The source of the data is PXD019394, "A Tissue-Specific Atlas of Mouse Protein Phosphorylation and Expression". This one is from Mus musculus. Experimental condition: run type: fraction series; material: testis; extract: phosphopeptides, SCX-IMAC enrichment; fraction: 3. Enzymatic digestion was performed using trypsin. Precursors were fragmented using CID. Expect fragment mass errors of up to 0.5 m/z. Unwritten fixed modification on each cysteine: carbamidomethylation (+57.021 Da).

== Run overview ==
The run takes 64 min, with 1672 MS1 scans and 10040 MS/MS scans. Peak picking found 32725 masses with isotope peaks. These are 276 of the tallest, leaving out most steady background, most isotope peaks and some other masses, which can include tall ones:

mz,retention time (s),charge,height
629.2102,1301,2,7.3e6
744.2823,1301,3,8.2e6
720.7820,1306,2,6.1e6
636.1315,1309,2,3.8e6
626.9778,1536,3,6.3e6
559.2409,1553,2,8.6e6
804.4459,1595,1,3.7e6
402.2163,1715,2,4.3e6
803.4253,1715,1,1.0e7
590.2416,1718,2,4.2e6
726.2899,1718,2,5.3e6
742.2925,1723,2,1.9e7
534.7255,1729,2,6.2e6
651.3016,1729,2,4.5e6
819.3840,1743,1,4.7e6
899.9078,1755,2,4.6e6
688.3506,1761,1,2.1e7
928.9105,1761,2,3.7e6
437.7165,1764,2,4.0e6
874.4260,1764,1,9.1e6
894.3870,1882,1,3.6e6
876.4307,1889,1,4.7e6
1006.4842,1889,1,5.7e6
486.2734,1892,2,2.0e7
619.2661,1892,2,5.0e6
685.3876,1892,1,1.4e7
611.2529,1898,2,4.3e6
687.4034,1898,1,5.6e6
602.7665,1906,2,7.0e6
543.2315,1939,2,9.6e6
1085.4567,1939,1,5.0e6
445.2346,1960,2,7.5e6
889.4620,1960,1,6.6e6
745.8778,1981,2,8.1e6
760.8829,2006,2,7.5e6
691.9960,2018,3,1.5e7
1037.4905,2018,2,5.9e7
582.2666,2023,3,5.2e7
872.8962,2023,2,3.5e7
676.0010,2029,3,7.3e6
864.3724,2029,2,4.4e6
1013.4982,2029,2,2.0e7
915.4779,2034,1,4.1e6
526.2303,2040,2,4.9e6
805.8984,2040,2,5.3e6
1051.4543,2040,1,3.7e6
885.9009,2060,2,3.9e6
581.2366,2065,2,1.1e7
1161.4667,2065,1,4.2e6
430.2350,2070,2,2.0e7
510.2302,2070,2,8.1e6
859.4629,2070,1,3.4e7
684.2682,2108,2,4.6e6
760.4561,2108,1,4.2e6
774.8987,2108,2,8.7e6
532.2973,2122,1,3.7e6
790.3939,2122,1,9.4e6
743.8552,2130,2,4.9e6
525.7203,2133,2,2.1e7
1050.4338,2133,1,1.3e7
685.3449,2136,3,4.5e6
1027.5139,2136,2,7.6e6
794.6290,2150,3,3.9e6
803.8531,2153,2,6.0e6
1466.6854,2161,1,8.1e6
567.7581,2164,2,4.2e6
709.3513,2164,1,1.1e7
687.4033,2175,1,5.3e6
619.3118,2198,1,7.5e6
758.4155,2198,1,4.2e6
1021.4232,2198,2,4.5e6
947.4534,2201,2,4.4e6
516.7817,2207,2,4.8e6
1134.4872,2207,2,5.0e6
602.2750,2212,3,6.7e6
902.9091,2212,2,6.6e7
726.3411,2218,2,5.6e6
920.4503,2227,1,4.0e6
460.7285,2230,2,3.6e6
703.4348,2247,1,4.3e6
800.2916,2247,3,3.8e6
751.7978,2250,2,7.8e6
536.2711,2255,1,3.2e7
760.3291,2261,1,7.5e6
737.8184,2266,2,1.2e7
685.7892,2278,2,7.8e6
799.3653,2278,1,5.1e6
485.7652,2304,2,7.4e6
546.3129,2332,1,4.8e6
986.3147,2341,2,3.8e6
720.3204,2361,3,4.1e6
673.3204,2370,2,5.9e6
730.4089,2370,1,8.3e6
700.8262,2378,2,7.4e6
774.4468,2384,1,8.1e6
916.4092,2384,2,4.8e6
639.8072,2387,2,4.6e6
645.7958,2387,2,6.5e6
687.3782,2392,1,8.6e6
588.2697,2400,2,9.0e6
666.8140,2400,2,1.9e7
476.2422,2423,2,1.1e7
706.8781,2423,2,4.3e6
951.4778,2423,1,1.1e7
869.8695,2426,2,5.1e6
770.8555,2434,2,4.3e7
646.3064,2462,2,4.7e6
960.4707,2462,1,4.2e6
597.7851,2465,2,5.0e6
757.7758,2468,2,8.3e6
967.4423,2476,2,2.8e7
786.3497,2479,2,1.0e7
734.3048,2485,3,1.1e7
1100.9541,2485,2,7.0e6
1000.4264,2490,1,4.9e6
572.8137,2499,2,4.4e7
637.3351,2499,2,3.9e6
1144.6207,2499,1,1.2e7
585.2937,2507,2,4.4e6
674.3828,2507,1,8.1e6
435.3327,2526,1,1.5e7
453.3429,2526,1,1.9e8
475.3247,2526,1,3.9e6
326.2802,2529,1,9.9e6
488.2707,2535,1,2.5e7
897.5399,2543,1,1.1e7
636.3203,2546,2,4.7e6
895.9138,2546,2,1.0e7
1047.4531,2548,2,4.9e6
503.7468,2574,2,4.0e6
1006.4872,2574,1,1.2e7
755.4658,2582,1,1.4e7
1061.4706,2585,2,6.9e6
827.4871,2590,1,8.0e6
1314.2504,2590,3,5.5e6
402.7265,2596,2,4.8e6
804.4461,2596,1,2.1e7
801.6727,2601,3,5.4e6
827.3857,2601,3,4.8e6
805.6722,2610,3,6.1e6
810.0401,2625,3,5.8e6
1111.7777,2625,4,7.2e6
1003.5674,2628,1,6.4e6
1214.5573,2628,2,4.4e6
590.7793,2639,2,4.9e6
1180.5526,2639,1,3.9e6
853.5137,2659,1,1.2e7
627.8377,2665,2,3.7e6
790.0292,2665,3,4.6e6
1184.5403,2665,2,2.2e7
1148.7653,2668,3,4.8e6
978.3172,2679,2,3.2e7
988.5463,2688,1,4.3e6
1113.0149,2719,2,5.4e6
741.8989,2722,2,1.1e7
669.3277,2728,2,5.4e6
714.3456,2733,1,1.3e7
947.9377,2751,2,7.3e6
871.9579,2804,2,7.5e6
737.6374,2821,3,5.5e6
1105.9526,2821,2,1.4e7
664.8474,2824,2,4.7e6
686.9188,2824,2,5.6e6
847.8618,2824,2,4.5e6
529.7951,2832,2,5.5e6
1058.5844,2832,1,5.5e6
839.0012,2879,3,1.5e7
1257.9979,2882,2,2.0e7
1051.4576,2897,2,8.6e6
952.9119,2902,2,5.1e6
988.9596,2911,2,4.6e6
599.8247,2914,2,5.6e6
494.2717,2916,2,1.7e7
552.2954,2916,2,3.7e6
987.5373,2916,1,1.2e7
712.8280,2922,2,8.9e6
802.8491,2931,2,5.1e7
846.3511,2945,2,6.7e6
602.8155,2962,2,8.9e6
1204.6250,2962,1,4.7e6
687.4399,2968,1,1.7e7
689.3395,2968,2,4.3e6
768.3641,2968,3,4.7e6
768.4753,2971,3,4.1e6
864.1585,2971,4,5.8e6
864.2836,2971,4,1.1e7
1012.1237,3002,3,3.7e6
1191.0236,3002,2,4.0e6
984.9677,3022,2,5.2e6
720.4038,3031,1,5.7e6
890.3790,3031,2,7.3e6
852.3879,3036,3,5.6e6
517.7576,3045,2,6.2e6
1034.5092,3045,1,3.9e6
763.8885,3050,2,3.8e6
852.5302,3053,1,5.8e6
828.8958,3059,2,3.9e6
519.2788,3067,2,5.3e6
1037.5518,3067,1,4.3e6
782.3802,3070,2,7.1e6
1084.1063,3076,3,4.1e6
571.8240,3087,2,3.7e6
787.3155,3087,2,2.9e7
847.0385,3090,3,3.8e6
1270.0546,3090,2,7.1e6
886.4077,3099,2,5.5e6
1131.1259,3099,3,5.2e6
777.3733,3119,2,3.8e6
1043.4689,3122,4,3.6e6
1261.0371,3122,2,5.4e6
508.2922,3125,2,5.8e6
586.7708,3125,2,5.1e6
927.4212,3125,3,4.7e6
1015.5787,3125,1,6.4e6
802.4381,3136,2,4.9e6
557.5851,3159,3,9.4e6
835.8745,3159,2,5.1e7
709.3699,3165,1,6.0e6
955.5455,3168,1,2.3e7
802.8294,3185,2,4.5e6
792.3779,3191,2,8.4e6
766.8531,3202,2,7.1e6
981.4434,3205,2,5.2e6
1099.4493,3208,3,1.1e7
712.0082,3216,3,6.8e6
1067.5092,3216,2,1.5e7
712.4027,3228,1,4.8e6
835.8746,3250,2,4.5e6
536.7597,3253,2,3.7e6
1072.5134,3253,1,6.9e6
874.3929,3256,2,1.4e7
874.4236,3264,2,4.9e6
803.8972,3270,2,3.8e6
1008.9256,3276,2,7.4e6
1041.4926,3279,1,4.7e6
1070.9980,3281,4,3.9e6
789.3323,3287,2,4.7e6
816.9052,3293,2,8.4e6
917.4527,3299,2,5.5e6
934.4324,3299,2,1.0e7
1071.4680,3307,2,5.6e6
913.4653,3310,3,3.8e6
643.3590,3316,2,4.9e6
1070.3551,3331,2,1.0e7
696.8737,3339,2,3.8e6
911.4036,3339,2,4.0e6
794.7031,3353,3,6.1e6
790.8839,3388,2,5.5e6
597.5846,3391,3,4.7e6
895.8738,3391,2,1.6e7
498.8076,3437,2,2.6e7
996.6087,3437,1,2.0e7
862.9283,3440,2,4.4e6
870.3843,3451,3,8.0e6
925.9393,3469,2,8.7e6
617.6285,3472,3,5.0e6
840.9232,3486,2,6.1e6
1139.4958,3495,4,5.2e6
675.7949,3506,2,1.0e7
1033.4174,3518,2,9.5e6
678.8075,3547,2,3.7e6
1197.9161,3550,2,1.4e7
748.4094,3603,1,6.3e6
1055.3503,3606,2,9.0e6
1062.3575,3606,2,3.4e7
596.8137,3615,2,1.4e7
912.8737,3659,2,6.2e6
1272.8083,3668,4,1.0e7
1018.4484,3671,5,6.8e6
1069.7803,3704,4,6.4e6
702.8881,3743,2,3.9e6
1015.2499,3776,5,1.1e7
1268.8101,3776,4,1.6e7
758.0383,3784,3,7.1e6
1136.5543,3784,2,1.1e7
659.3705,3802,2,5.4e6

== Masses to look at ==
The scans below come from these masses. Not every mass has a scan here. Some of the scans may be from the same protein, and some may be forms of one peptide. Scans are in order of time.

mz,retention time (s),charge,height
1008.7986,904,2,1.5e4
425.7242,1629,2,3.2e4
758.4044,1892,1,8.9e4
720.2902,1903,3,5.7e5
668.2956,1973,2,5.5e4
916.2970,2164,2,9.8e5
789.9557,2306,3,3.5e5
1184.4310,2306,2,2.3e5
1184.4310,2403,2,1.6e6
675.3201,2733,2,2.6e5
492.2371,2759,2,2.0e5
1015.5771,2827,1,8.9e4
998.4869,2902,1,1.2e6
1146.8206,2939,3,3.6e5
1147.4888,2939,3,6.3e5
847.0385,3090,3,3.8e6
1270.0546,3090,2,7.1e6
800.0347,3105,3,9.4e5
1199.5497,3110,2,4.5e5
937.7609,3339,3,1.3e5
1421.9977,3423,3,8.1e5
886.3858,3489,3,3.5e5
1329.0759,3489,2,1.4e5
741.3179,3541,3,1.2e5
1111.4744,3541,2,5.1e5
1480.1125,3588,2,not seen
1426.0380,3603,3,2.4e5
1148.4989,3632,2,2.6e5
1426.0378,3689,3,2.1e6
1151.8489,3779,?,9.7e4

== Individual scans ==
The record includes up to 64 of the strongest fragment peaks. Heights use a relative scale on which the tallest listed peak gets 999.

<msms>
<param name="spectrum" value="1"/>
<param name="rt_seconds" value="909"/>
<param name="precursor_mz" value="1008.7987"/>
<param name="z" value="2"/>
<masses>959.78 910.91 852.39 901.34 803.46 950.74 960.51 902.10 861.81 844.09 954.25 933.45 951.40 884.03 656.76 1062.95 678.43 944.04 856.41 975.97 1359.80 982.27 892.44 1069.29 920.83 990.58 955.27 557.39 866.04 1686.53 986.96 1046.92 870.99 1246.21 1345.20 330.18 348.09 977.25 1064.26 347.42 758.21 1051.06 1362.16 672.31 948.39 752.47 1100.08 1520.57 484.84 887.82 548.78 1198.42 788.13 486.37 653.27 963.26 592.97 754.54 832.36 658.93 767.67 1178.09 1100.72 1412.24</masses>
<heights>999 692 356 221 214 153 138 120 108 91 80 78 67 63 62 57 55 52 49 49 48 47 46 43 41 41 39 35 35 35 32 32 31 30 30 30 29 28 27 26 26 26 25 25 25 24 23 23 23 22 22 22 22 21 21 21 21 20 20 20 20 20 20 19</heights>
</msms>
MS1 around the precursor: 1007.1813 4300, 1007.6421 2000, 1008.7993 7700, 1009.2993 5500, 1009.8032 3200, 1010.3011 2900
ID: SQPS[Phospho]S[Phospho]GDEDS[Phospho]DDASSHR
ID confidence: 70%
Also possible: S[Phospho]QPS[Phospho]SGDEDS[Phospho]DDASSHR 10%; S[Phospho]QPSS[Phospho]GDEDS[Phospho]DDASSHR 5%
The fragments leave the site open.
Assigned peaks under the best match: y5 (557.39), y6 (672.31), y14-H3PO4^2 (803.46), y14-H2O^2 or y14-NH3^2 (844.09), y15-H3PO4^2 (852.39), y8-H3PO4 (856.41), y15^2 (901.34), y8 (954.25), y8 isotope (955.27), precursor-H3PO4^2 (959.78), y9 (1069.29), y10 (1198.42), b11 (1345.20), b12-H3PO4 (1362.16)

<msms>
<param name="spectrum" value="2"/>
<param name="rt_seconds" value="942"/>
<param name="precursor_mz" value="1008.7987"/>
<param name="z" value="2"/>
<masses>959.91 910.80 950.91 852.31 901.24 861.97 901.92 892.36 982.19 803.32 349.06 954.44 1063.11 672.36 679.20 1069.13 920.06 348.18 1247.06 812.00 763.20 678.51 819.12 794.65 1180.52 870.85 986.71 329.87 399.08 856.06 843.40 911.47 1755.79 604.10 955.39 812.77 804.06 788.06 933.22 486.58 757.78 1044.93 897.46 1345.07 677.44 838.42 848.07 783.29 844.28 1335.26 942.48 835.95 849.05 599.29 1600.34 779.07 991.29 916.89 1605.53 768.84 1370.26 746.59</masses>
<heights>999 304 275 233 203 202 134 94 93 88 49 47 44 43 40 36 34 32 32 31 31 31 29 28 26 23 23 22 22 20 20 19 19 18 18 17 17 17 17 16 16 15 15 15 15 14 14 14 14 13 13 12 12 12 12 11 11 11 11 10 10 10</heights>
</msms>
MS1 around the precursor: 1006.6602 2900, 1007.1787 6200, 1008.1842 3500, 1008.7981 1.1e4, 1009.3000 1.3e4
ID: SQPS[Phospho]S[Phospho]GDEDS[Phospho]DDASSHR
ID confidence: 45%
Also possible: S[Phospho]QPSS[Phospho]GDEDS[Phospho]DDASSHR 20%; S[Phospho]QPS[Phospho]SGDEDS[Phospho]DDASSHR 15%
The fragments leave the site open.
Assigned peaks under the best match: y3 (399.08), y6 (672.36), b7 (819.12), y15-H3PO4^2 (852.31), y8-H3PO4 (856.06), y15-H2O^2 (892.36), y15^2 (901.24), a8 (920.06), y8 (954.44), y8 isotope (955.39), precursor-H3PO4^2 (959.91), b9 (1063.11), y9 (1069.13), y10-H2O (1180.52), b11-H3PO4 (1247.06)

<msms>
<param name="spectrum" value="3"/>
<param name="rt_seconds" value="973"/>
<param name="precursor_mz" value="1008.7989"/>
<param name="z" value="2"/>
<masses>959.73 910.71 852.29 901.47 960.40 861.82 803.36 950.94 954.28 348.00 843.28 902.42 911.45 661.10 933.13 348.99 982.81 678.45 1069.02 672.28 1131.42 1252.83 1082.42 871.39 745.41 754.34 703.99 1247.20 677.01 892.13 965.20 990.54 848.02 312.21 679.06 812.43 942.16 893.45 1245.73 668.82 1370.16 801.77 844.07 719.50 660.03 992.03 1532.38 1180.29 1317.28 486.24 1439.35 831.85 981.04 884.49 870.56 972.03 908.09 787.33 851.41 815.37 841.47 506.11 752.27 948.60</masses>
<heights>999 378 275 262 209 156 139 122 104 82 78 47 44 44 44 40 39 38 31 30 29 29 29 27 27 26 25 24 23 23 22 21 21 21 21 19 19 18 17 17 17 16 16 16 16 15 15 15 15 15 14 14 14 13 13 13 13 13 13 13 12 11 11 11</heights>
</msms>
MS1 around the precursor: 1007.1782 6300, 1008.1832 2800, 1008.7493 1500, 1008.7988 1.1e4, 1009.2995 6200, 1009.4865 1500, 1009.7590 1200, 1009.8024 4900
ID: SQPS[Phospho]S[Phospho]GDEDS[Phospho]DDASSHR
ID confidence: 30%
Also possible: S[Phospho]QPSS[Phospho]GDEDS[Phospho]DDASSHR 30%; S[Phospho]QPS[Phospho]SGDEDS[Phospho]DDASSHR 25%
The fragments leave the site open.
Assigned peaks under the best match: y2 (312.21), y6 (672.28), b6 (703.99), y15-H3PO4^2 (852.29), y15^2 (901.47), y8 (954.28), precursor-H3PO4^2 (959.73), b11-H3PO4 (1247.20), y13-H3PO4 (1439.35)

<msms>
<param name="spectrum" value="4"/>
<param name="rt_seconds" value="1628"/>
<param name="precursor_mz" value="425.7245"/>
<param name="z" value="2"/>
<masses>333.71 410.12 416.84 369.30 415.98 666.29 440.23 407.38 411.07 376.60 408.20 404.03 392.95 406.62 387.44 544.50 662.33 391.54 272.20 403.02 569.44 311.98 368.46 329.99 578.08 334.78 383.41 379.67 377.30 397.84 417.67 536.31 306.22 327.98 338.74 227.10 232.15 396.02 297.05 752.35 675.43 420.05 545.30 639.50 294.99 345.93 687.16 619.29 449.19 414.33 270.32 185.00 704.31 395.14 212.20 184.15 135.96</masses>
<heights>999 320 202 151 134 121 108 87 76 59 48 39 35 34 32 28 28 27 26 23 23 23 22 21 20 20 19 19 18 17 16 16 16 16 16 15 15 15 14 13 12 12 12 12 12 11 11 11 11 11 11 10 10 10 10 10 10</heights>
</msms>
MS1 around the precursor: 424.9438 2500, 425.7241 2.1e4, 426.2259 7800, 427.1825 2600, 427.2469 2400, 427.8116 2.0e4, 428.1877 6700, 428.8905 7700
ID: [Acetyl]-AAPEPAPR
ID confidence: 75%
Assigned peaks: y2 (272.20), y6^2 (333.71), y7^2 (369.30), precursor-H2O^2 (416.84), y4 (440.23), y5 (569.44), y6 (666.29)

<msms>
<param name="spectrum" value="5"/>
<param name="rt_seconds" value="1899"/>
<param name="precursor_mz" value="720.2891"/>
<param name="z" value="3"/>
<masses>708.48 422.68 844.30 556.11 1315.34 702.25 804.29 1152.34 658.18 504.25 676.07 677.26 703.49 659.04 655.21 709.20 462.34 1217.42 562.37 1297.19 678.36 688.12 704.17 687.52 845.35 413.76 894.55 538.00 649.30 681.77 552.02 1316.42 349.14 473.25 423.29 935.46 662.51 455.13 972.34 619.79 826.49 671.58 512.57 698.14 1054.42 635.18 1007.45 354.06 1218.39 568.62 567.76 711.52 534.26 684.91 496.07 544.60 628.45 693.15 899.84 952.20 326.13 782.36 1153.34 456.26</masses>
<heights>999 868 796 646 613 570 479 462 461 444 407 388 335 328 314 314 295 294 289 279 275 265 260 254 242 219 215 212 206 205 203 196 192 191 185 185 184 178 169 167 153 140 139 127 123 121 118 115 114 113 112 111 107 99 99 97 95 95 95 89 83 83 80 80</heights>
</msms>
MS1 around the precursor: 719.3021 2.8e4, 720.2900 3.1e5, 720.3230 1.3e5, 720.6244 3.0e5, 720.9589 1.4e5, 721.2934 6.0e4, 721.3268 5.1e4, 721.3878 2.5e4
ID: DAS[Phospho]PTPSTDAEYPANGSGADR
ID confidence: 80%
Also possible: DASPT[Phospho]PSTDAEYPANGSGADR 10%
The fragments leave the site open.
Assigned peaks under the best match: a3 (326.13), b3 (354.06), y9^2 (422.68), y10^2 (504.25), b10^2 (512.57), b5 (552.02), y6 (562.37), y11^2 (568.62), b6 or b12-H2O^2 (649.30), b12^2 (658.18), y7 (676.07), precursor-H3PO4^3 (687.52), b14-H3PO4^2 (693.15), y16^2 (804.29), y9 (844.30), y9 isotope (845.35), b18^2 (899.84), b19^2 (935.46), b9 (952.20), y10 (1007.45), b11-H3PO4 (1054.42), b11 (1152.34), b11 isotope (1153.34), b12-H3PO4 (1217.42), b12-H3PO4 isotope (1218.39), b12 (1315.34), b12 isotope (1316.42)

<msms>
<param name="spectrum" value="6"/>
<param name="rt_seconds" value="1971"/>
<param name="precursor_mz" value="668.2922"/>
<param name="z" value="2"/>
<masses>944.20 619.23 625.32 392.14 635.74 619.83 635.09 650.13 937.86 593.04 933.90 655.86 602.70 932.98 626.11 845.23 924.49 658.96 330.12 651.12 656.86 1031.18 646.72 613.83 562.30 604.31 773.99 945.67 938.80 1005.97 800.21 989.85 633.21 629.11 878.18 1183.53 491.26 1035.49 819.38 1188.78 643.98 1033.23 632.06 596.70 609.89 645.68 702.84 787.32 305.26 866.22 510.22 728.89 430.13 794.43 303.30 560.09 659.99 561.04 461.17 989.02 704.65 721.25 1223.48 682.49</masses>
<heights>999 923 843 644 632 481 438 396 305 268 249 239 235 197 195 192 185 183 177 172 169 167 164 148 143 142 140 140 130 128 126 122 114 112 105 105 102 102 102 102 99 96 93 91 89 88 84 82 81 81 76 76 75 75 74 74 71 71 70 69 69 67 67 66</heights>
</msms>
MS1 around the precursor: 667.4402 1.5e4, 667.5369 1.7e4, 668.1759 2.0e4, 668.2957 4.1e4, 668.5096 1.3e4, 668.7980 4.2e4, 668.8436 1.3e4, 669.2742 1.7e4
ID: [Carbamyl]-PCSEDAAAVSASK
ID confidence: 90%
Assigned peaks: y3 (305.26), y4 (392.14), y5 (491.26), y6 (562.30), b5 (632.06), y7 (633.21), y9 (819.38), b8 (845.23), b9 (944.20), y11 (1035.49)

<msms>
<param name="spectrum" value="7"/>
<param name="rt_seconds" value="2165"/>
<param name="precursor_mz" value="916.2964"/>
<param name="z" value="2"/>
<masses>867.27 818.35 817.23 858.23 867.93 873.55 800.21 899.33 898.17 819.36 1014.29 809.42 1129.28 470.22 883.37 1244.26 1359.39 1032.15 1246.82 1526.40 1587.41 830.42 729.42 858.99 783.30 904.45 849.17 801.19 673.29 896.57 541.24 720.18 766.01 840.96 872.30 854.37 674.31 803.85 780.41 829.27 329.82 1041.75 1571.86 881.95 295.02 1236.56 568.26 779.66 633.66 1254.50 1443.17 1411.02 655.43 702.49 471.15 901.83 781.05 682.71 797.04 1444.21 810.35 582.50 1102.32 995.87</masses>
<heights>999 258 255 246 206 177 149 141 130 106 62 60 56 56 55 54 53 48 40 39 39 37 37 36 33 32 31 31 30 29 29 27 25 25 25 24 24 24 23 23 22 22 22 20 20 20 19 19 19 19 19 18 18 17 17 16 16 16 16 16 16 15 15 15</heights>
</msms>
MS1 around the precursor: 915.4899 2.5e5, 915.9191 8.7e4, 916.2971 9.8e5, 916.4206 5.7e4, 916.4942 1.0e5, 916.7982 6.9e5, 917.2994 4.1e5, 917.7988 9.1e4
ID: SSMS[Phospho]DDDVDS[Phospho]EDELK
ID confidence: 90%
Also possible: SS[Phospho]MSDDDVDS[Phospho]EDELK 5%
The fragments leave the site open.
Assigned peaks under the best match: b7-H3PO4 (720.18), y13-H3PO4^2 (780.41), y6-NH3 (783.30), y6 (800.21), y6 isotope (801.19), y7-H3PO4 (817.23), y13^2 (829.27), precursor-H3PO4^2 (867.27), y7-NH3 (898.17), y8 (1014.29), b9 (1032.15), y9 (1129.28), y10 (1244.26), y11 (1359.39), y12 (1526.40), b14-H3PO4 (1587.41)

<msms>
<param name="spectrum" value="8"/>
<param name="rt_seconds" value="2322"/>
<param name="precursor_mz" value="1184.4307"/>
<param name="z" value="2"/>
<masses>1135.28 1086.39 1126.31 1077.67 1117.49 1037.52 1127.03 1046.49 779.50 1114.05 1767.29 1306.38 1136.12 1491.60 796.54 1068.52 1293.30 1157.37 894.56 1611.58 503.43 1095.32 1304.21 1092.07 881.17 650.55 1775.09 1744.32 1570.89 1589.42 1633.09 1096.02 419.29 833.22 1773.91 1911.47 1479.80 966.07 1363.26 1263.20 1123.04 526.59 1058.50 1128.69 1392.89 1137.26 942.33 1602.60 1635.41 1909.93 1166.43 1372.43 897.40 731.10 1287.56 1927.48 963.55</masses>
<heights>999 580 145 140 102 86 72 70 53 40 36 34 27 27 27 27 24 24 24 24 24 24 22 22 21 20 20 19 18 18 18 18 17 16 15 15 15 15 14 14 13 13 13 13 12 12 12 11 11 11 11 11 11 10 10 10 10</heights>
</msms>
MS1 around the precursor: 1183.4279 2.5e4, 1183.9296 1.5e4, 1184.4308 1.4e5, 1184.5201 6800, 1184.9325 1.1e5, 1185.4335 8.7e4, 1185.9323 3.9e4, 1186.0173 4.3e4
ID: SRVNS[Phospho]SGES[Phospho]GGES[Phospho]DEFLQSR
ID confidence: 25%
Also possible: SRVNS[Phospho]S[Phospho]GESGGES[Phospho]DEFLQSR 20%; SRVNSS[Phospho]GES[Phospho]GGES[Phospho]DEFLQSR 15%; S[Phospho]RVNSSGES[Phospho]GGES[Phospho]DEFLQSR 10%
The fragments leave the site open.
Assigned peaks under the best match: y4 (503.43), y6 (779.50), y7 (894.56), y8-H3PO4 (963.55), b9-H2O (1046.49), y19-H3PO4^2 (1092.07), precursor-H3PO4^2 (1135.28), b14-H3PO4 (1491.60)

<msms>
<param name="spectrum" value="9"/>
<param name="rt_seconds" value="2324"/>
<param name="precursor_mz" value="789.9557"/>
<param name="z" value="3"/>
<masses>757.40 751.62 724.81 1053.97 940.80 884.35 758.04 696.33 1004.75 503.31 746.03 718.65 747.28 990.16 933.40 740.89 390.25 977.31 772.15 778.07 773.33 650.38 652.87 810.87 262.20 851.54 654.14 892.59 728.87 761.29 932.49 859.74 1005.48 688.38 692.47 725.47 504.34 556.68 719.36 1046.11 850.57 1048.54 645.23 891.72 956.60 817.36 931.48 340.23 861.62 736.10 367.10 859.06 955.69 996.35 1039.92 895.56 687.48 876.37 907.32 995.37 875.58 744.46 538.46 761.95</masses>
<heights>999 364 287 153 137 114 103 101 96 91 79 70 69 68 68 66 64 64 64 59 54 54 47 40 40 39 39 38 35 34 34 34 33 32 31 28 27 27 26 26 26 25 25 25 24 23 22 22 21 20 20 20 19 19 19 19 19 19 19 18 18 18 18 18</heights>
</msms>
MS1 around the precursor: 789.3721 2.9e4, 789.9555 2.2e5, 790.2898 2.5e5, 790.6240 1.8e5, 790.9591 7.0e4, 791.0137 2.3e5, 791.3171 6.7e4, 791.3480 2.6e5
ID: SRVNS[Phospho]S[Phospho]GESGGES[Phospho]DEFLQSR
ID confidence: 40%
Also possible: SRVNS[Phospho]SGES[Phospho]GGES[Phospho]DEFLQSR 10%; SRVNSS[Phospho]GES[Phospho]GGES[Phospho]DEFLQSR 10%; SRVNS[Phospho]S[Phospho]GES[Phospho]GGESDEFLQSR 10%
The fragments leave the site open.
Assigned peaks under the best match: y2 (262.20), y3 (390.25), y4 (503.31), y4 isotope (504.34), y5 (650.38), y11^2 (652.87), y12^2 (696.33), precursor-H3PO4^3 (757.40), b15-H3PO4^2 (810.87), b15^2 (859.74), b16-H3PO4^2 (884.35), b16^2 (933.40), b17-H3PO4^2 (940.80), b8 (977.31), b19-H3PO4^2 (1048.54), b18^2 or y18-H2O^2 (1053.97)

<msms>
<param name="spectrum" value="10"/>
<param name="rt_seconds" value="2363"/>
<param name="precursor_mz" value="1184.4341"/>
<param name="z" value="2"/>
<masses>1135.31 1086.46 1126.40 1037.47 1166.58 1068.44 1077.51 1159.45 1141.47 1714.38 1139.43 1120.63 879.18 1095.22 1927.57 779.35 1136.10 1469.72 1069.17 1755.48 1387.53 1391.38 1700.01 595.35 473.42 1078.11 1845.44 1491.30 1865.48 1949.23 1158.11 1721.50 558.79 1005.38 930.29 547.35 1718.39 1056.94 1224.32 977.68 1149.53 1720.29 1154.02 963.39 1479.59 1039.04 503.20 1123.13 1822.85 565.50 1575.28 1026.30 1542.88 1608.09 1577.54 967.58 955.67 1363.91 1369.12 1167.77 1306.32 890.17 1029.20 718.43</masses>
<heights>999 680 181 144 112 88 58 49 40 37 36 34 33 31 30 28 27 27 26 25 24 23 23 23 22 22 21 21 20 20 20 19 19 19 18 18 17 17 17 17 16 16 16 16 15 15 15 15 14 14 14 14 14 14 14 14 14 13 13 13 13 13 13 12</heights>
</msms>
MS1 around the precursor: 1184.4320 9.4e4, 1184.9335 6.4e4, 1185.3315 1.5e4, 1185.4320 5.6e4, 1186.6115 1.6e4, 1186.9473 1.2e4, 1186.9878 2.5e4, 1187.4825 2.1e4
ID: SRVNS[Phospho]S[Phospho]GES[Phospho]GGESDEFLQSR
ID confidence: 25%
Also possible: S[Phospho]RVNSS[Phospho]GES[Phospho]GGESDEFLQSR 20%; S[Phospho]RVNS[Phospho]SGES[Phospho]GGESDEFLQSR 20%; SRVNS[Phospho]S[Phospho]GESGGES[Phospho]DEFLQSR 5%
The fragments leave the site open.
Assigned peaks under the best match: y6 (779.35), b8-H3PO4 (879.18), b9-H2O (1126.40), precursor-H3PO4^2 (1135.31), b12 (1387.53), y12 (1391.38), y14-H3PO4 (1479.59), b14-H3PO4 (1491.30), y17-H3PO4 (1927.57)

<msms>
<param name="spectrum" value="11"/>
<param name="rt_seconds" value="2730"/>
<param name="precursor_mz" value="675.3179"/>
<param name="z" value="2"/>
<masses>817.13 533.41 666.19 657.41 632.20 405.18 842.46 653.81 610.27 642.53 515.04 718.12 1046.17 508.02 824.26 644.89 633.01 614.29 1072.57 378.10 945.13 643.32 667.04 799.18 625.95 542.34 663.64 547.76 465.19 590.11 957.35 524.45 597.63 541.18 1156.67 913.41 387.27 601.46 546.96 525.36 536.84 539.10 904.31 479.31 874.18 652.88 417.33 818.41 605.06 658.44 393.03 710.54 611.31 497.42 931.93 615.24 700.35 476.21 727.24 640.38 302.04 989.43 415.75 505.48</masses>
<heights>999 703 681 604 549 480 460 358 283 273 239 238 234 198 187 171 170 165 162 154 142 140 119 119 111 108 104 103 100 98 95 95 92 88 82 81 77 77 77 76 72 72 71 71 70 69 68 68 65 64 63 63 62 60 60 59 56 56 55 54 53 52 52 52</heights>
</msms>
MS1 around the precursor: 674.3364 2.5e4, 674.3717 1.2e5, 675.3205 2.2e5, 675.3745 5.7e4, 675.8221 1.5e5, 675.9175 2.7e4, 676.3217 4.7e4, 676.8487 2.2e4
ID: [Carbamyl]-SFDDPIVQTER
ID confidence: 90%
Assigned peaks: b3 (393.03), y3 (405.18), y8^2 (479.31), b4 (508.02), y4-H2O (515.04), y4 (533.41), y9^2 (536.84), b5 (605.06), y10^2 (610.27), y5-H2O (614.29), y5 (632.20), y5 isotope (633.01), precursor-H2O^2 (666.19), b6-H2O (700.35), b6 (718.12), y6-H2O (727.24), b7-H2O (799.18), b7 (817.13), y7-H2O (824.26), y7 (842.46), b8 (945.13), y8 (957.35), b9 (1046.17), y9 (1072.57)

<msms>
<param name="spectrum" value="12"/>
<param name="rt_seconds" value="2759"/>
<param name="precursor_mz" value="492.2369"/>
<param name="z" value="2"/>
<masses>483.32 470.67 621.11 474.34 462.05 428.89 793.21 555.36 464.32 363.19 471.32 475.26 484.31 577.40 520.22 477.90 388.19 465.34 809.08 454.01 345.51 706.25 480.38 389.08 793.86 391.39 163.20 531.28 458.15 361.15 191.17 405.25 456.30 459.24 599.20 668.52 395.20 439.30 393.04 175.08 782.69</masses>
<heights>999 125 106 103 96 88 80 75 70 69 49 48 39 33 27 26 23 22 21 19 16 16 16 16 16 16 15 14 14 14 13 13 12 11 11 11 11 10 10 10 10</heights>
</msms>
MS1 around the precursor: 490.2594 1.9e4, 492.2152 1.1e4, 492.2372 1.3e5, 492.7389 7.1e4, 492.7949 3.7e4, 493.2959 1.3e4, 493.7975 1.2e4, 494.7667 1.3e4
ID: [Carbamyl]-FSELTSEK
ID confidence: 90%
Assigned peaks: y3 (363.19), y7-H2O^2 (388.19), y4 (464.32), y4 isotope (465.34), precursor-H2O^2 (483.32), b4 (520.22), y5 (577.40), b5 (621.11), y7 (793.21)

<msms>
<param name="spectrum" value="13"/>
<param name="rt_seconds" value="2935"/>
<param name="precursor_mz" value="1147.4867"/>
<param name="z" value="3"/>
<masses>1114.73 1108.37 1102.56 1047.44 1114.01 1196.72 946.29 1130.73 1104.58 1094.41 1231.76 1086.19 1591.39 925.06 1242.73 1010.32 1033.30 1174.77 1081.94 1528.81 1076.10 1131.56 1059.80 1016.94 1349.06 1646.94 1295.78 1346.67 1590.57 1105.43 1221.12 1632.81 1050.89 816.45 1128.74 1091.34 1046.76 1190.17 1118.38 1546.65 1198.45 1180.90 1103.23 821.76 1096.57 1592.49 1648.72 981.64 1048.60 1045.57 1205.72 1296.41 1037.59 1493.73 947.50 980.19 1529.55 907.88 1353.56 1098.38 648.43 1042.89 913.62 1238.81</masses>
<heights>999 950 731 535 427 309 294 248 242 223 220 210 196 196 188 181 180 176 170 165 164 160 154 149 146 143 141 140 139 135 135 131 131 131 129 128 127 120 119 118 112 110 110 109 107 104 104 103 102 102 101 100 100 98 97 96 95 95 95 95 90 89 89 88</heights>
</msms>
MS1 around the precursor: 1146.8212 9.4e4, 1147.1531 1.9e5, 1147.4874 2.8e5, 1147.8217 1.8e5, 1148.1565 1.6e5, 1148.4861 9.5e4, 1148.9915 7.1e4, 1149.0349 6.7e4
ID: SAGS[Phospho]PS[Phospho]SDQDEKQLGQDESTAITSEQNDILK isolated at M+2
ID confidence: 30%
Also possible: SAGS[Phospho]PSS[Phospho]DQDEKQLGQDESTAITSEQNDILK isolated at M+2 30%; S[Phospho]AGS[Phospho]PSSDQDEKQLGQDESTAITSEQNDILK isolated at M+2 10%
The fragments leave the site open.
Assigned peaks under the best match: y17^2 (925.06), y8 (946.29), y18^2 (981.64), b18^2 (1010.32), y19^2 (1045.57), y9 (1047.44), y9 isotope (1048.60), b20^2 (1104.58), precursor-H3PO4^3 (1114.01), b22^2 (1196.72), b11 (1221.12), y22^2 or y11 (1231.76), y23^2 (1295.78), y24^2 (1353.56), y27^2 (1528.81), b14 or b29^2 (1590.57), b30^2 (1646.94)

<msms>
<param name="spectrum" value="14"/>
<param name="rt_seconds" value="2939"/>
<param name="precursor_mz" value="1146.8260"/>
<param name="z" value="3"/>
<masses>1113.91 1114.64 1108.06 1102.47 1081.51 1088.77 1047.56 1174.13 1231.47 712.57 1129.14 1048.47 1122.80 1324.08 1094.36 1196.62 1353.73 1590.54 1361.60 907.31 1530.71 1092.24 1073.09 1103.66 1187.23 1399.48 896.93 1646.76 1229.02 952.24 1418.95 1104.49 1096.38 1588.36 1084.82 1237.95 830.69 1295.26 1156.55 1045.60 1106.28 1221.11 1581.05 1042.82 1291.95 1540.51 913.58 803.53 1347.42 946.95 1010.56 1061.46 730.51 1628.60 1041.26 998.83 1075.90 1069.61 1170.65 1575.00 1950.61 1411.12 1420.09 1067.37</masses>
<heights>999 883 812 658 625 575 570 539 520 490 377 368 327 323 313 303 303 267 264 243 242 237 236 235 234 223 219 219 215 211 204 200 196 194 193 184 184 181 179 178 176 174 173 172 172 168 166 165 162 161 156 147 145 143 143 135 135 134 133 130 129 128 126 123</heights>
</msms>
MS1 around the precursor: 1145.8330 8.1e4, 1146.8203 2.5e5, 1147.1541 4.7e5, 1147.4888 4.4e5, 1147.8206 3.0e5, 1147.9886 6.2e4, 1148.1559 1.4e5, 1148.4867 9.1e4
ID: SAGS[Phospho]PS[Phospho]SDQDEKQLGQDESTAITSEQNDILK
ID confidence: 25%
Also possible: SAGS[Phospho]PSS[Phospho]DQDEKQLGQDESTAITSEQNDILK 25%; S[Phospho]AGS[Phospho]PSSDQDEKQLGQDESTAITSEQNDILK 20%; S[Phospho]AGSPS[Phospho]SDQDEKQLGQDESTAITSEQNDILK 5%
The fragments leave the site open.
Assigned peaks under the best match: y6 (730.51), b17-H3PO4^2 or y16^2 (896.93), b18^2 (1010.56), y19^2 (1045.60), y9 (1047.56), y9 isotope (1048.47), b10 (1092.24), y29^3 (1094.36), precursor-H3PO4^3 (1113.91), y21^2 (1174.13), b22^2 (1196.62), b11 (1221.11), y11 or y22^2 (1231.47), b23-H2O^2 (1237.95), b26^2 (1418.95), y14-H2O (1530.71), b29-H2O^2 (1581.05), b14 (1590.54), b30^2 or y15-NH3 (1646.76)

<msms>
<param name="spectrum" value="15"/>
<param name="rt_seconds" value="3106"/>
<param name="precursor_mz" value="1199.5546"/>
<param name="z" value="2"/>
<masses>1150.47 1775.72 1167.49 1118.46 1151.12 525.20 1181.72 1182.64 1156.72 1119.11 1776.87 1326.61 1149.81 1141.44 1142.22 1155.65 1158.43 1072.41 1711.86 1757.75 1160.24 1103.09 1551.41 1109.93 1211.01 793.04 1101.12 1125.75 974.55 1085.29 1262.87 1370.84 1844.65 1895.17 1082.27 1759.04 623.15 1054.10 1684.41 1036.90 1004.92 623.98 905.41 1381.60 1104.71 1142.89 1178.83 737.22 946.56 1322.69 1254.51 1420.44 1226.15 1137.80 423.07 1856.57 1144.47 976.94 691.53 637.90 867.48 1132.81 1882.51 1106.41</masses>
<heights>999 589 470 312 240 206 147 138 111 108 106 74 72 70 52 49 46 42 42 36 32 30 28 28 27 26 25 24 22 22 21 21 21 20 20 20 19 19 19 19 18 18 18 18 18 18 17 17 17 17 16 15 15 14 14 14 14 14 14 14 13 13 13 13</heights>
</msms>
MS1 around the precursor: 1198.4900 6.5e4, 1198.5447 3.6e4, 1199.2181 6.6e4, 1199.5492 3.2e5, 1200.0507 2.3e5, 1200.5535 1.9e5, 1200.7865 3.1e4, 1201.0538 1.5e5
ID: [Acetyl]-AGRES[Phospho]PPPSAPSM[Oxidation]APISFGFTR
ID confidence: 85%
Assigned peaks: b5-H3PO4 (525.20), b10-H3PO4 (974.55), b10 (1072.41), a11 (1141.44), precursor-H3PO4^2 (1150.47), b12-H3PO4 (1158.43), y12 (1326.61), y17-H2O (1757.75), y17 (1775.72), y17 isotope (1776.87), y18-H3PO4 (1844.65)

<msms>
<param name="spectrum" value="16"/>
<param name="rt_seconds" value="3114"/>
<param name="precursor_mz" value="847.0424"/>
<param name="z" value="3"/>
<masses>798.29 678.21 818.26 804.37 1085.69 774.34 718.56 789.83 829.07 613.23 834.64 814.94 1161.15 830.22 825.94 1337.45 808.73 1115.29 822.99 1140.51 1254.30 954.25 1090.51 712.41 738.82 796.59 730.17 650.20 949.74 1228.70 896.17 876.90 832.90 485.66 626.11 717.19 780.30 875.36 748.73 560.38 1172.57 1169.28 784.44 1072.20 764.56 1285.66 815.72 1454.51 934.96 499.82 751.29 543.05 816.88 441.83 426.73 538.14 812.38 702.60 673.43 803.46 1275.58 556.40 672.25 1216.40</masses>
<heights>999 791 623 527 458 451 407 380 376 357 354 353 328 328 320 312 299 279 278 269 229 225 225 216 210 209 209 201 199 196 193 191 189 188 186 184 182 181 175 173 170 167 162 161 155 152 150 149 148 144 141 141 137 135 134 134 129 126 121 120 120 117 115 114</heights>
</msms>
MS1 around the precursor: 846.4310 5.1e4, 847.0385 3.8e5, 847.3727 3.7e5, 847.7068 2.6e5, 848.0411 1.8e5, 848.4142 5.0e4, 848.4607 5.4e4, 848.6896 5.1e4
ID: SLPEES[Phospho]GEETDTVDPVTLYSYK
ID confidence: 85%
Also possible: S[Phospho]LPEESGEETDTVDPVTLYSYK 10%
The fragments leave the site open.
Assigned peaks under the best match: b5-H2O (538.14), b5 (556.40), y4 (560.38), y5 (673.43), b12^2 (678.21), y13^2 (751.29), y6 (774.34), b7 (780.30), b16-H3PO4^2 (834.64), b19^2 (1072.20), y9 (1085.69), b20^2 (1115.29), b11 (1254.30), y11 (1285.66), b13 (1454.51)

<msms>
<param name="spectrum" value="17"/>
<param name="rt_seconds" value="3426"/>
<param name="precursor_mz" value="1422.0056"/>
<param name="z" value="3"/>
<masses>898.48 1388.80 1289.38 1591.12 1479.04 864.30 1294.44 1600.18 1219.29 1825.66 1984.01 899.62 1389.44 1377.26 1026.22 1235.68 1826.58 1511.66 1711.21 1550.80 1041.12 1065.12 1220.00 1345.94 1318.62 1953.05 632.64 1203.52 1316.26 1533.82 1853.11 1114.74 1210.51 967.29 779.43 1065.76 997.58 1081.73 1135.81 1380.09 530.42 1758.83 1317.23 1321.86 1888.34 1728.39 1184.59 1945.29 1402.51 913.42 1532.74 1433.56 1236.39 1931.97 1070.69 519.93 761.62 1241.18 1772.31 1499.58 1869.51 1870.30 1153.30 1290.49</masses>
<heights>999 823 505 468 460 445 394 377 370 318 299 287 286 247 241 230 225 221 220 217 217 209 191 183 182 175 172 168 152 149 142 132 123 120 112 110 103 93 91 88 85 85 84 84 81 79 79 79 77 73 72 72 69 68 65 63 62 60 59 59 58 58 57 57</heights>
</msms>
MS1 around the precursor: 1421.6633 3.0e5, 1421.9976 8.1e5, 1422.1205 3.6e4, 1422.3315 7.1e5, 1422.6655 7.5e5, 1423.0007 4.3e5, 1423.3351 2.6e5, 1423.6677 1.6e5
ID: EASS[Phospho]PPTHIQLQEEMEPVEGPAPPVLIQLS[Phospho]PPNTDAGAR isolated at M+1
ID confidence: 70%
Also possible: EAS[Phospho]SPPTHIQLQEEMEPVEGPAPPVLIQLS[Phospho]PPNTDAGAR isolated at M+1 15%
The fragments leave the site open.
Assigned peaks under the best match: y17-H3PO4^2 (864.30), y9 (898.48), y9 isotope (899.62), y17^2 (913.42), y10-H3PO4 (967.29), y19^2 (997.58), y20^2 (1026.22), y10 (1065.12), b20^2 (1135.81), b22-H2O^2 (1210.51), b22^2 (1219.29), b11 (1241.18), y12-NH3 (1289.38), y12-NH3 isotope (1290.49), b24^2 (1316.26), y25^2 (1318.62), precursor-H3PO4^3 (1388.80), y13-NH3 (1402.51), b27^2 (1479.04), y28^2 (1511.66), y14 (1532.74), y15-H3PO4 or b28-H2O^2 (1533.82), b29-H3PO4^2 (1550.80), b29-H2O^2 or b29-NH3^2 (1591.12), b29^2 (1600.18), y33-H3PO4^2 or b15 (1758.83), y17 (1825.66), y17 isotope (1826.58), b16-H2O (1869.51), b34^2 (1888.34), b36-H3PO4^2 (1931.97), b35^2 (1945.29)

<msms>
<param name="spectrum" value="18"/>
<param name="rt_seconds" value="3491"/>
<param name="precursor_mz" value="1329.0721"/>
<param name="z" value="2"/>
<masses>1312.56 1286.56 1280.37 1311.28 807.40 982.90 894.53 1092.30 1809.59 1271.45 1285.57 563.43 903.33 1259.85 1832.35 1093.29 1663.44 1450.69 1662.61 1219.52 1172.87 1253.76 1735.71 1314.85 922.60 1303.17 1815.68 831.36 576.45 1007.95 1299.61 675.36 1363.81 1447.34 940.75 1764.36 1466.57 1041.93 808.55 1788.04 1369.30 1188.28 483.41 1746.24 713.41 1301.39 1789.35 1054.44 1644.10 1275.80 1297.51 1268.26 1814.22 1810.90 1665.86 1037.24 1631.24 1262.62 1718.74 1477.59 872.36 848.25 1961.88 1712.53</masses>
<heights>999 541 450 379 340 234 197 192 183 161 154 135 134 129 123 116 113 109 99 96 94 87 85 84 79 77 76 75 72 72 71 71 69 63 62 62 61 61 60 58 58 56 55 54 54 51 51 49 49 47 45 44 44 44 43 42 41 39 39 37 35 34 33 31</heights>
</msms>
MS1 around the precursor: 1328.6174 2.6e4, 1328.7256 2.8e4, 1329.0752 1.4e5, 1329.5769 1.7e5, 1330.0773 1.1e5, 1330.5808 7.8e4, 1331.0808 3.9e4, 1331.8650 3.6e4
ID: ALEYSNGIFDCQS[Phospho]PTSPFMGSLR
ID confidence: 95%
Assigned peaks: y5 (563.43), y7 (807.40), y7 isotope (808.55), b8-NH3 (831.36), b8 (848.25), y8 (894.53), y19-H3PO4^2 (1041.93), y10 or b10-H2O (1092.30), y20^2 (1172.87), y21-H3PO4^2 (1188.28), precursor-H3PO4^2 (1280.37), y14 or b14 (1662.61), b15-H3PO4 (1665.86), a15 (1735.71), y15 (1809.59), y17-H2O (1961.88)

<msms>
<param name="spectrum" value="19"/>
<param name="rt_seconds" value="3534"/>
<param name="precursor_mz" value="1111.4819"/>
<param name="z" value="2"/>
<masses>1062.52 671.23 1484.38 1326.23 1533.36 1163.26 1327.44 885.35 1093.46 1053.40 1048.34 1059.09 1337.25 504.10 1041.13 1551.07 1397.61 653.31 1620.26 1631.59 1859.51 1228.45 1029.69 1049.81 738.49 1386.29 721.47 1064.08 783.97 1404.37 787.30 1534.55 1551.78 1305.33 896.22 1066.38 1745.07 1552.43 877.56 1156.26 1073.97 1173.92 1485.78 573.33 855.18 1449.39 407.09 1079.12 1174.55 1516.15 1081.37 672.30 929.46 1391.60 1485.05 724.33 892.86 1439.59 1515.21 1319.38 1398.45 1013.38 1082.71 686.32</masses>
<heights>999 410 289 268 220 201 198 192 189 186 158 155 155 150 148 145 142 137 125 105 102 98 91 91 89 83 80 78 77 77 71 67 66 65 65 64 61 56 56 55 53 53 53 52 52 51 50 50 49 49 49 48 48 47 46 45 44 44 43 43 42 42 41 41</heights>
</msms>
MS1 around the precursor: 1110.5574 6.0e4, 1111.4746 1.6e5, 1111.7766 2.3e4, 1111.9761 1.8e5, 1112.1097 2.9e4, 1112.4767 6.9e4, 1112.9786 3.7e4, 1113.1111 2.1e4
ID: AAGYDLFSAYDYTIS[Phospho]PMEK
ID confidence: 99%
Assigned peaks: y3 (407.09), y4 (504.10), y5 (671.23), y5 isotope (672.30), y6-H3PO4 (686.32), b7 (738.49), y7-H3PO4 (787.30), y7 (885.35), b9 (896.22), b10-H2O (1041.13), y8 (1048.34), precursor-H3PO4^2 (1062.52), b11-H2O (1156.26), y9 (1163.26), b11 (1174.55), y10-H3PO4 (1228.45), b12-H2O (1319.38), y10 (1326.23), b12 (1337.25), y12-H3PO4 (1386.29), y11 (1397.61), y11 isotope (1398.45), y12 (1484.38), y13-H3PO4 or b14-H2O (1533.36), b14 (1551.78), y13 (1631.59), y15 (1859.51)

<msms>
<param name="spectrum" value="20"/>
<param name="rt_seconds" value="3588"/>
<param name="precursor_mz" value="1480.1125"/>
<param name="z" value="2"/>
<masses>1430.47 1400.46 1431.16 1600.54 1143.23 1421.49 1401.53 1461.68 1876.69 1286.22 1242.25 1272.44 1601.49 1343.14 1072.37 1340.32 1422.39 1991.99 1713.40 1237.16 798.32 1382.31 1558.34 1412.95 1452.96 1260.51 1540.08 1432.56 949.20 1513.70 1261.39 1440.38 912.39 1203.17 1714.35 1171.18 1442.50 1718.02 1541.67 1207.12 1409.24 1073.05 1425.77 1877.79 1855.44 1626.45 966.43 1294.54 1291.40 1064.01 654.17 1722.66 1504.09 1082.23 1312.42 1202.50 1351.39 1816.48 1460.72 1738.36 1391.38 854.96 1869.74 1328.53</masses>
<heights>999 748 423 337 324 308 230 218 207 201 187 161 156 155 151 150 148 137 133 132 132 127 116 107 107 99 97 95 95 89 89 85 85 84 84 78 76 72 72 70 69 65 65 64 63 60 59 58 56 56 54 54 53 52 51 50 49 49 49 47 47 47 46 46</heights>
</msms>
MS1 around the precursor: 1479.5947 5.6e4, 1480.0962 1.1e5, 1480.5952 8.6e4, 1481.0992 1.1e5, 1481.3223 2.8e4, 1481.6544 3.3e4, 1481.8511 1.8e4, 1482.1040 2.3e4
ID: GTGGDS[Phospho]GPEEDYLSLGAEACNFMQSSAK isolated at M+1
ID confidence: 85%
Assigned peaks: y7 (798.32), y8 (912.39), b10-H2O (949.20), b11-H2O (1064.01), y9 (1072.37), b11 (1082.23), y10 (1143.23), y22^2 (1202.50), y23-H3PO4^2 (1237.16), b13-H3PO4 (1260.51), b13-H3PO4 isotope (1261.39), y11 (1272.44), y23^2 (1286.22), y24-H3PO4^2 (1294.54), b13-H2O (1340.32), y12 or y24^2 (1343.14), y26-H3PO4^2 (1351.39), y13-H2O (1382.31), y26-H2O^2 (1391.38), y13 (1400.46), y13 isotope (1401.53), precursor-H3PO4^2 (1430.47), y14 (1513.70), b15 (1558.34), y15 (1600.54), y15 isotope (1601.49), y16 (1713.40), y16 isotope (1714.35), y17 (1876.69), y17 isotope (1877.79), y18 (1991.99)

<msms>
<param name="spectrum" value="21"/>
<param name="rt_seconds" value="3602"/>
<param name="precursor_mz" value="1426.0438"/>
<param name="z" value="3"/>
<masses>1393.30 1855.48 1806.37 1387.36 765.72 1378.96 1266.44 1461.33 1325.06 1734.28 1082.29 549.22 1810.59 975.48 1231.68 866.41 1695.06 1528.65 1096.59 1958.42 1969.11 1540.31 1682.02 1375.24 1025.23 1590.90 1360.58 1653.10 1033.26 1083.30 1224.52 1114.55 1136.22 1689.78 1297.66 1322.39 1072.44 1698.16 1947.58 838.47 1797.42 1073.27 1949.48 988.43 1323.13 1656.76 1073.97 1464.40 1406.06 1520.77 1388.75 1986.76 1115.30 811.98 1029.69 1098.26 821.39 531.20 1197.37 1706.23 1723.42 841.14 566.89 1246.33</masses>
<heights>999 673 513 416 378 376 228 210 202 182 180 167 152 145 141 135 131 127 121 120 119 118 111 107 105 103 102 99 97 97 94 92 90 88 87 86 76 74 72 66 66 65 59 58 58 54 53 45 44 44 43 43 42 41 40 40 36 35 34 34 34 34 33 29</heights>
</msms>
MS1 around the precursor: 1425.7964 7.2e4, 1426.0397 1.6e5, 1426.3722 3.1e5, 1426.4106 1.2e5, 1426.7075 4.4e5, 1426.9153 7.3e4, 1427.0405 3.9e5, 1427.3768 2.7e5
ID: SQS[Phospho]PSPPPLPEDLEKAPVVLQPEQIVS[Phospho]EEETPPPLLTK
ID confidence: 60%
Also possible: S[Phospho]QSPSPPPLPEDLEKAPVVLQPEQIVS[Phospho]EEETPPPLLTK 20%; SQS[Phospho]PSPPPLPEDLEKAPVVLQPEQIVSEEET[Phospho]PPPLLTK 5%
The fragments leave the site open.
Assigned peaks under the best match: b5-H2O (549.22), y7 (765.72), y8 (866.41), b18^2 (975.48), b19^2 (1025.23), b20-H2O^2 (1072.44), b21-H3PO4^2 (1096.59), y19^2 (1114.55), b11 (1197.37), y23^2 (1297.66), b24^2 (1323.13), b25^2 (1378.96), precursor-H3PO4^3 (1393.30), y27^2 (1540.31), y29^2 (1653.10), b30-H3PO4^2 (1656.76), y33^2 (1855.48), y35^2 (1947.58), b35-H2O^2 (1949.48), b35^2 (1958.42)

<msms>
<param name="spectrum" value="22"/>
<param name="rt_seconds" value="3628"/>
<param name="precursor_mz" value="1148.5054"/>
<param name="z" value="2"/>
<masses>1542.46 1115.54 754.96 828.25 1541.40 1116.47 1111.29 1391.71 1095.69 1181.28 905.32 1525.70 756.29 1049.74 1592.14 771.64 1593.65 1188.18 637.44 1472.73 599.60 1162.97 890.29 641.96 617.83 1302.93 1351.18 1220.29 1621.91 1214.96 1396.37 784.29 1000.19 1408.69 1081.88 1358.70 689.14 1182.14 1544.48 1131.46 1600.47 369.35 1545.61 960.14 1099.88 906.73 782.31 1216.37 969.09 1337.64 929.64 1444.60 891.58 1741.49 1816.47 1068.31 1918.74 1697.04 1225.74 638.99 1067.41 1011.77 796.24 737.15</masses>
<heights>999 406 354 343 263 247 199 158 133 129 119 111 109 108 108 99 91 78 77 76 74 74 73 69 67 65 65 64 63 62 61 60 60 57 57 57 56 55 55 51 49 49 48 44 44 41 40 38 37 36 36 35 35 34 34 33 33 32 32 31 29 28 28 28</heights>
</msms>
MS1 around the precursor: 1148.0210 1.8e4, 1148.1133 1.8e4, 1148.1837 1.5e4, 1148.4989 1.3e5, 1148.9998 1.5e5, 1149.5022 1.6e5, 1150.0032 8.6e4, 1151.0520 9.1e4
ID: [Gln->pyro-Glu]-QSS[Phospho]FEIPDDVPLPAGWEM[Oxidation]AK
ID confidence: 55%
Also possible: [Gln->pyro-Glu]-QS[Phospho]SFEIPDDVPLPAGWEM[Oxidation]AK 30%
The fragments leave the site open.
Assigned peaks under the best match: b5 (641.96), b6 (754.96), y14^2 (771.64), y15^2 (828.25), y8 (905.32), y18^2 (1049.74), y10 (1115.54), y10 isotope (1116.47), b10 (1181.28), b10 isotope (1182.14), b12 (1391.71), y13 (1444.60), y14 or b14-H2O (1541.40), b14-NH3 (1542.46)

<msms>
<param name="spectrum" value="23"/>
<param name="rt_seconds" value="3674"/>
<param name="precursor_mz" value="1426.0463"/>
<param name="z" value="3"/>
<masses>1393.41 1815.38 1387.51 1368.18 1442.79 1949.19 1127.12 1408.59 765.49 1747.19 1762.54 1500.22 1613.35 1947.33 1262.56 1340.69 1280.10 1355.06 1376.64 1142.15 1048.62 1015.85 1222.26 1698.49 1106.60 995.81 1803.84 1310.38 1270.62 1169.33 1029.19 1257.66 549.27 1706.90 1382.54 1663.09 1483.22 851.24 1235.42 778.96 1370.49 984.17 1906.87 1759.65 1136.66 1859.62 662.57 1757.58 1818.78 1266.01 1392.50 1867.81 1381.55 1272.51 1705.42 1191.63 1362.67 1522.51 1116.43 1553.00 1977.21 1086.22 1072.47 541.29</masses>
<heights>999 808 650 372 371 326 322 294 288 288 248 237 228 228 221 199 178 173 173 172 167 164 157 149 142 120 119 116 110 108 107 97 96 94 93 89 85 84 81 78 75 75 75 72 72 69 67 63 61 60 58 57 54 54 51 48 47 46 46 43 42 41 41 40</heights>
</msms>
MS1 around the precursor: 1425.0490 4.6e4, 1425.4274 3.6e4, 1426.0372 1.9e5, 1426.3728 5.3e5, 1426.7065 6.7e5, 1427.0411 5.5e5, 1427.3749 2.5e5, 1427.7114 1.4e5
ID: SQS[Phospho]PS[Phospho]PPPLPEDLEKAPVVLQPEQIVSEEETPPPLLTK
ID confidence: 55%
Also possible: S[Phospho]QSPS[Phospho]PPPLPEDLEKAPVVLQPEQIVSEEETPPPLLTK 20%; S[Phospho]QS[Phospho]PSPPPLPEDLEKAPVVLQPEQIVSEEETPPPLLTK 15%
The fragments leave the site open.
Assigned peaks under the best match: b5-H3PO4 (549.27), y7 (765.49), y9 (995.81), b19-H3PO4^2 or b18^2 (1015.85), b20-H3PO4^2 (1072.47), y10-H2O (1106.60), b21-H3PO4^2 (1136.66), y22^2 (1222.26), y23^2 (1257.66), y12 (1340.69), b24^2 (1362.67), b25-H3PO4^2 (1370.49), b12 (1392.50), precursor-H3PO4^3 (1393.41), y26^2 (1442.79), y27^2 (1500.22), y14 (1553.00), y29^2 (1613.35), b15 (1762.54), y33^2 (1815.38), y17 (1906.87), y35^2 (1947.33)

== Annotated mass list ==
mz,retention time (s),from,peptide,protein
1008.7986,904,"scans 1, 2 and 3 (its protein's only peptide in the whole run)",SQPS[Phospho]S[Phospho]GDEDS[Phospho]DDASSHR (site uncertain),Gpatch8 (rests on one peptide)
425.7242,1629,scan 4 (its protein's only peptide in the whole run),[Acetyl]-AAPEPAPR (uncertain),"Nrbp2, if the peptide is right (rests on one peptide)"
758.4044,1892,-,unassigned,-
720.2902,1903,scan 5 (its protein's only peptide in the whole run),DAS[Phospho]PTPSTDAEYPANGSGADR (site uncertain),Nck2 (rests on one peptide)
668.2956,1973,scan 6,[Carbamyl]-PCSEDAAAVSASK,Dut
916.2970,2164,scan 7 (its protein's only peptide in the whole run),SSMS[Phospho]DDDVDS[Phospho]EDELK (site uncertain),Nol8 (rests on one peptide)
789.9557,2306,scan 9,SRVNS[Phospho]S[Phospho]GESGGES[Phospho]DEFLQSR (only a guess),"Eif5b, if the peptide is right"
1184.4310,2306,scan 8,SRVNS[Phospho]SGES[Phospho]GGES[Phospho]DEFLQSR (only a guess),"Eif5b, if the peptide is right"
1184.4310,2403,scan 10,SRVNS[Phospho]S[Phospho]GES[Phospho]GGESDEFLQSR (only a guess),"Eif5b, if the peptide is right"
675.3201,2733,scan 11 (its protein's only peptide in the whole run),[Carbamyl]-SFDDPIVQTER,Hspa4l (rests on one peptide)
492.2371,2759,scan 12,[Carbamyl]-FSELTSEK,Cct5
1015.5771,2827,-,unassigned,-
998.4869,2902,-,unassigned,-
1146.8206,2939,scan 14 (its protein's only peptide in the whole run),SAGS[Phospho]PS[Phospho]SDQDEKQLGQDESTAITSEQNDILK (only a guess),"Prrc2c, if the peptide is right (rests on one peptide)"
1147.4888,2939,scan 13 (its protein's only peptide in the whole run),SAGS[Phospho]PS[Phospho]SDQDEKQLGQDESTAITSEQNDILK isolated at M+2 (only a guess),"Prrc2c, if the peptide is right (rests on one peptide)"
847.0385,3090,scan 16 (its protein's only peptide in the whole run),SLPEES[Phospho]GEETDTVDPVTLYSYK (site uncertain),Itih2 (rests on one peptide)
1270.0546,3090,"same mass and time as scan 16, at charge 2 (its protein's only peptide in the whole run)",SLPEES[Phospho]GEETDTVDPVTLYSYK (site uncertain),Itih2 (rests on one peptide)
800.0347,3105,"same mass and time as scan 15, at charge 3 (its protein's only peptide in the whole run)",[Acetyl]-AGRES[Phospho]PPPSAPSM[Oxidation]APISFGFTR,Gpkow (rests on one peptide)
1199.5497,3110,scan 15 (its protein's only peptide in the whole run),[Acetyl]-AGRES[Phospho]PPPSAPSM[Oxidation]APISFGFTR,Gpkow (rests on one peptide)
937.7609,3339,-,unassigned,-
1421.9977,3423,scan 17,EASS[Phospho]PPTHIQLQEEMEPVEGPAPPVLIQLS[Phospho]PPNTDAGAR isolated at M+1 (site uncertain),Acin1
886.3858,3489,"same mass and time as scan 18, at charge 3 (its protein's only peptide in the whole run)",ALEYSNGIFDCQS[Phospho]PTSPFMGSLR,Ppfibp1 (rests on one peptide)
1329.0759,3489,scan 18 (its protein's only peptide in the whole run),ALEYSNGIFDCQS[Phospho]PTSPFMGSLR,Ppfibp1 (rests on one peptide)
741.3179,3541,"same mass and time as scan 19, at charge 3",AAGYDLFSAYDYTIS[Phospho]PMEK,Dut
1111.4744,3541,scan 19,AAGYDLFSAYDYTIS[Phospho]PMEK,Dut
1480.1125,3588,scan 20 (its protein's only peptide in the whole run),GTGGDS[Phospho]GPEEDYLSLGAEACNFMQSSAK isolated at M+1,Synpo2 (rests on one peptide)
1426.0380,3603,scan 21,SQS[Phospho]PSPPPLPEDLEKAPVVLQPEQIVS[Phospho]EEETPPPLLTK (site uncertain),Acin1
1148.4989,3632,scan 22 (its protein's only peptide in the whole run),[Gln->pyro-Glu]-QSS[Phospho]FEIPDDVPLPAGWEM[Oxidation]AK (site uncertain),Yap1 (rests on one peptide)
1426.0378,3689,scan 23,SQS[Phospho]PS[Phospho]PPPLPEDLEKAPVVLQPEQIVSEEETPPPLLTK (site uncertain),Acin1
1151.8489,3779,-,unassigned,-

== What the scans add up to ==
- Scans 6 and 19: 2 peptides of Deoxyuridine 5'-triphosphate nucleotidohydrolase (Dut, Q9CQ43). These scans cover residues 2-14 and 43-61 of its 162 residues.
- Scans 17, 21 and 23: 2 peptides of Apoptotic chromatin condensation inducer in the nucleus (Acin1, Q9JIX8). These scans cover residues 387-463 of its 1338 residues.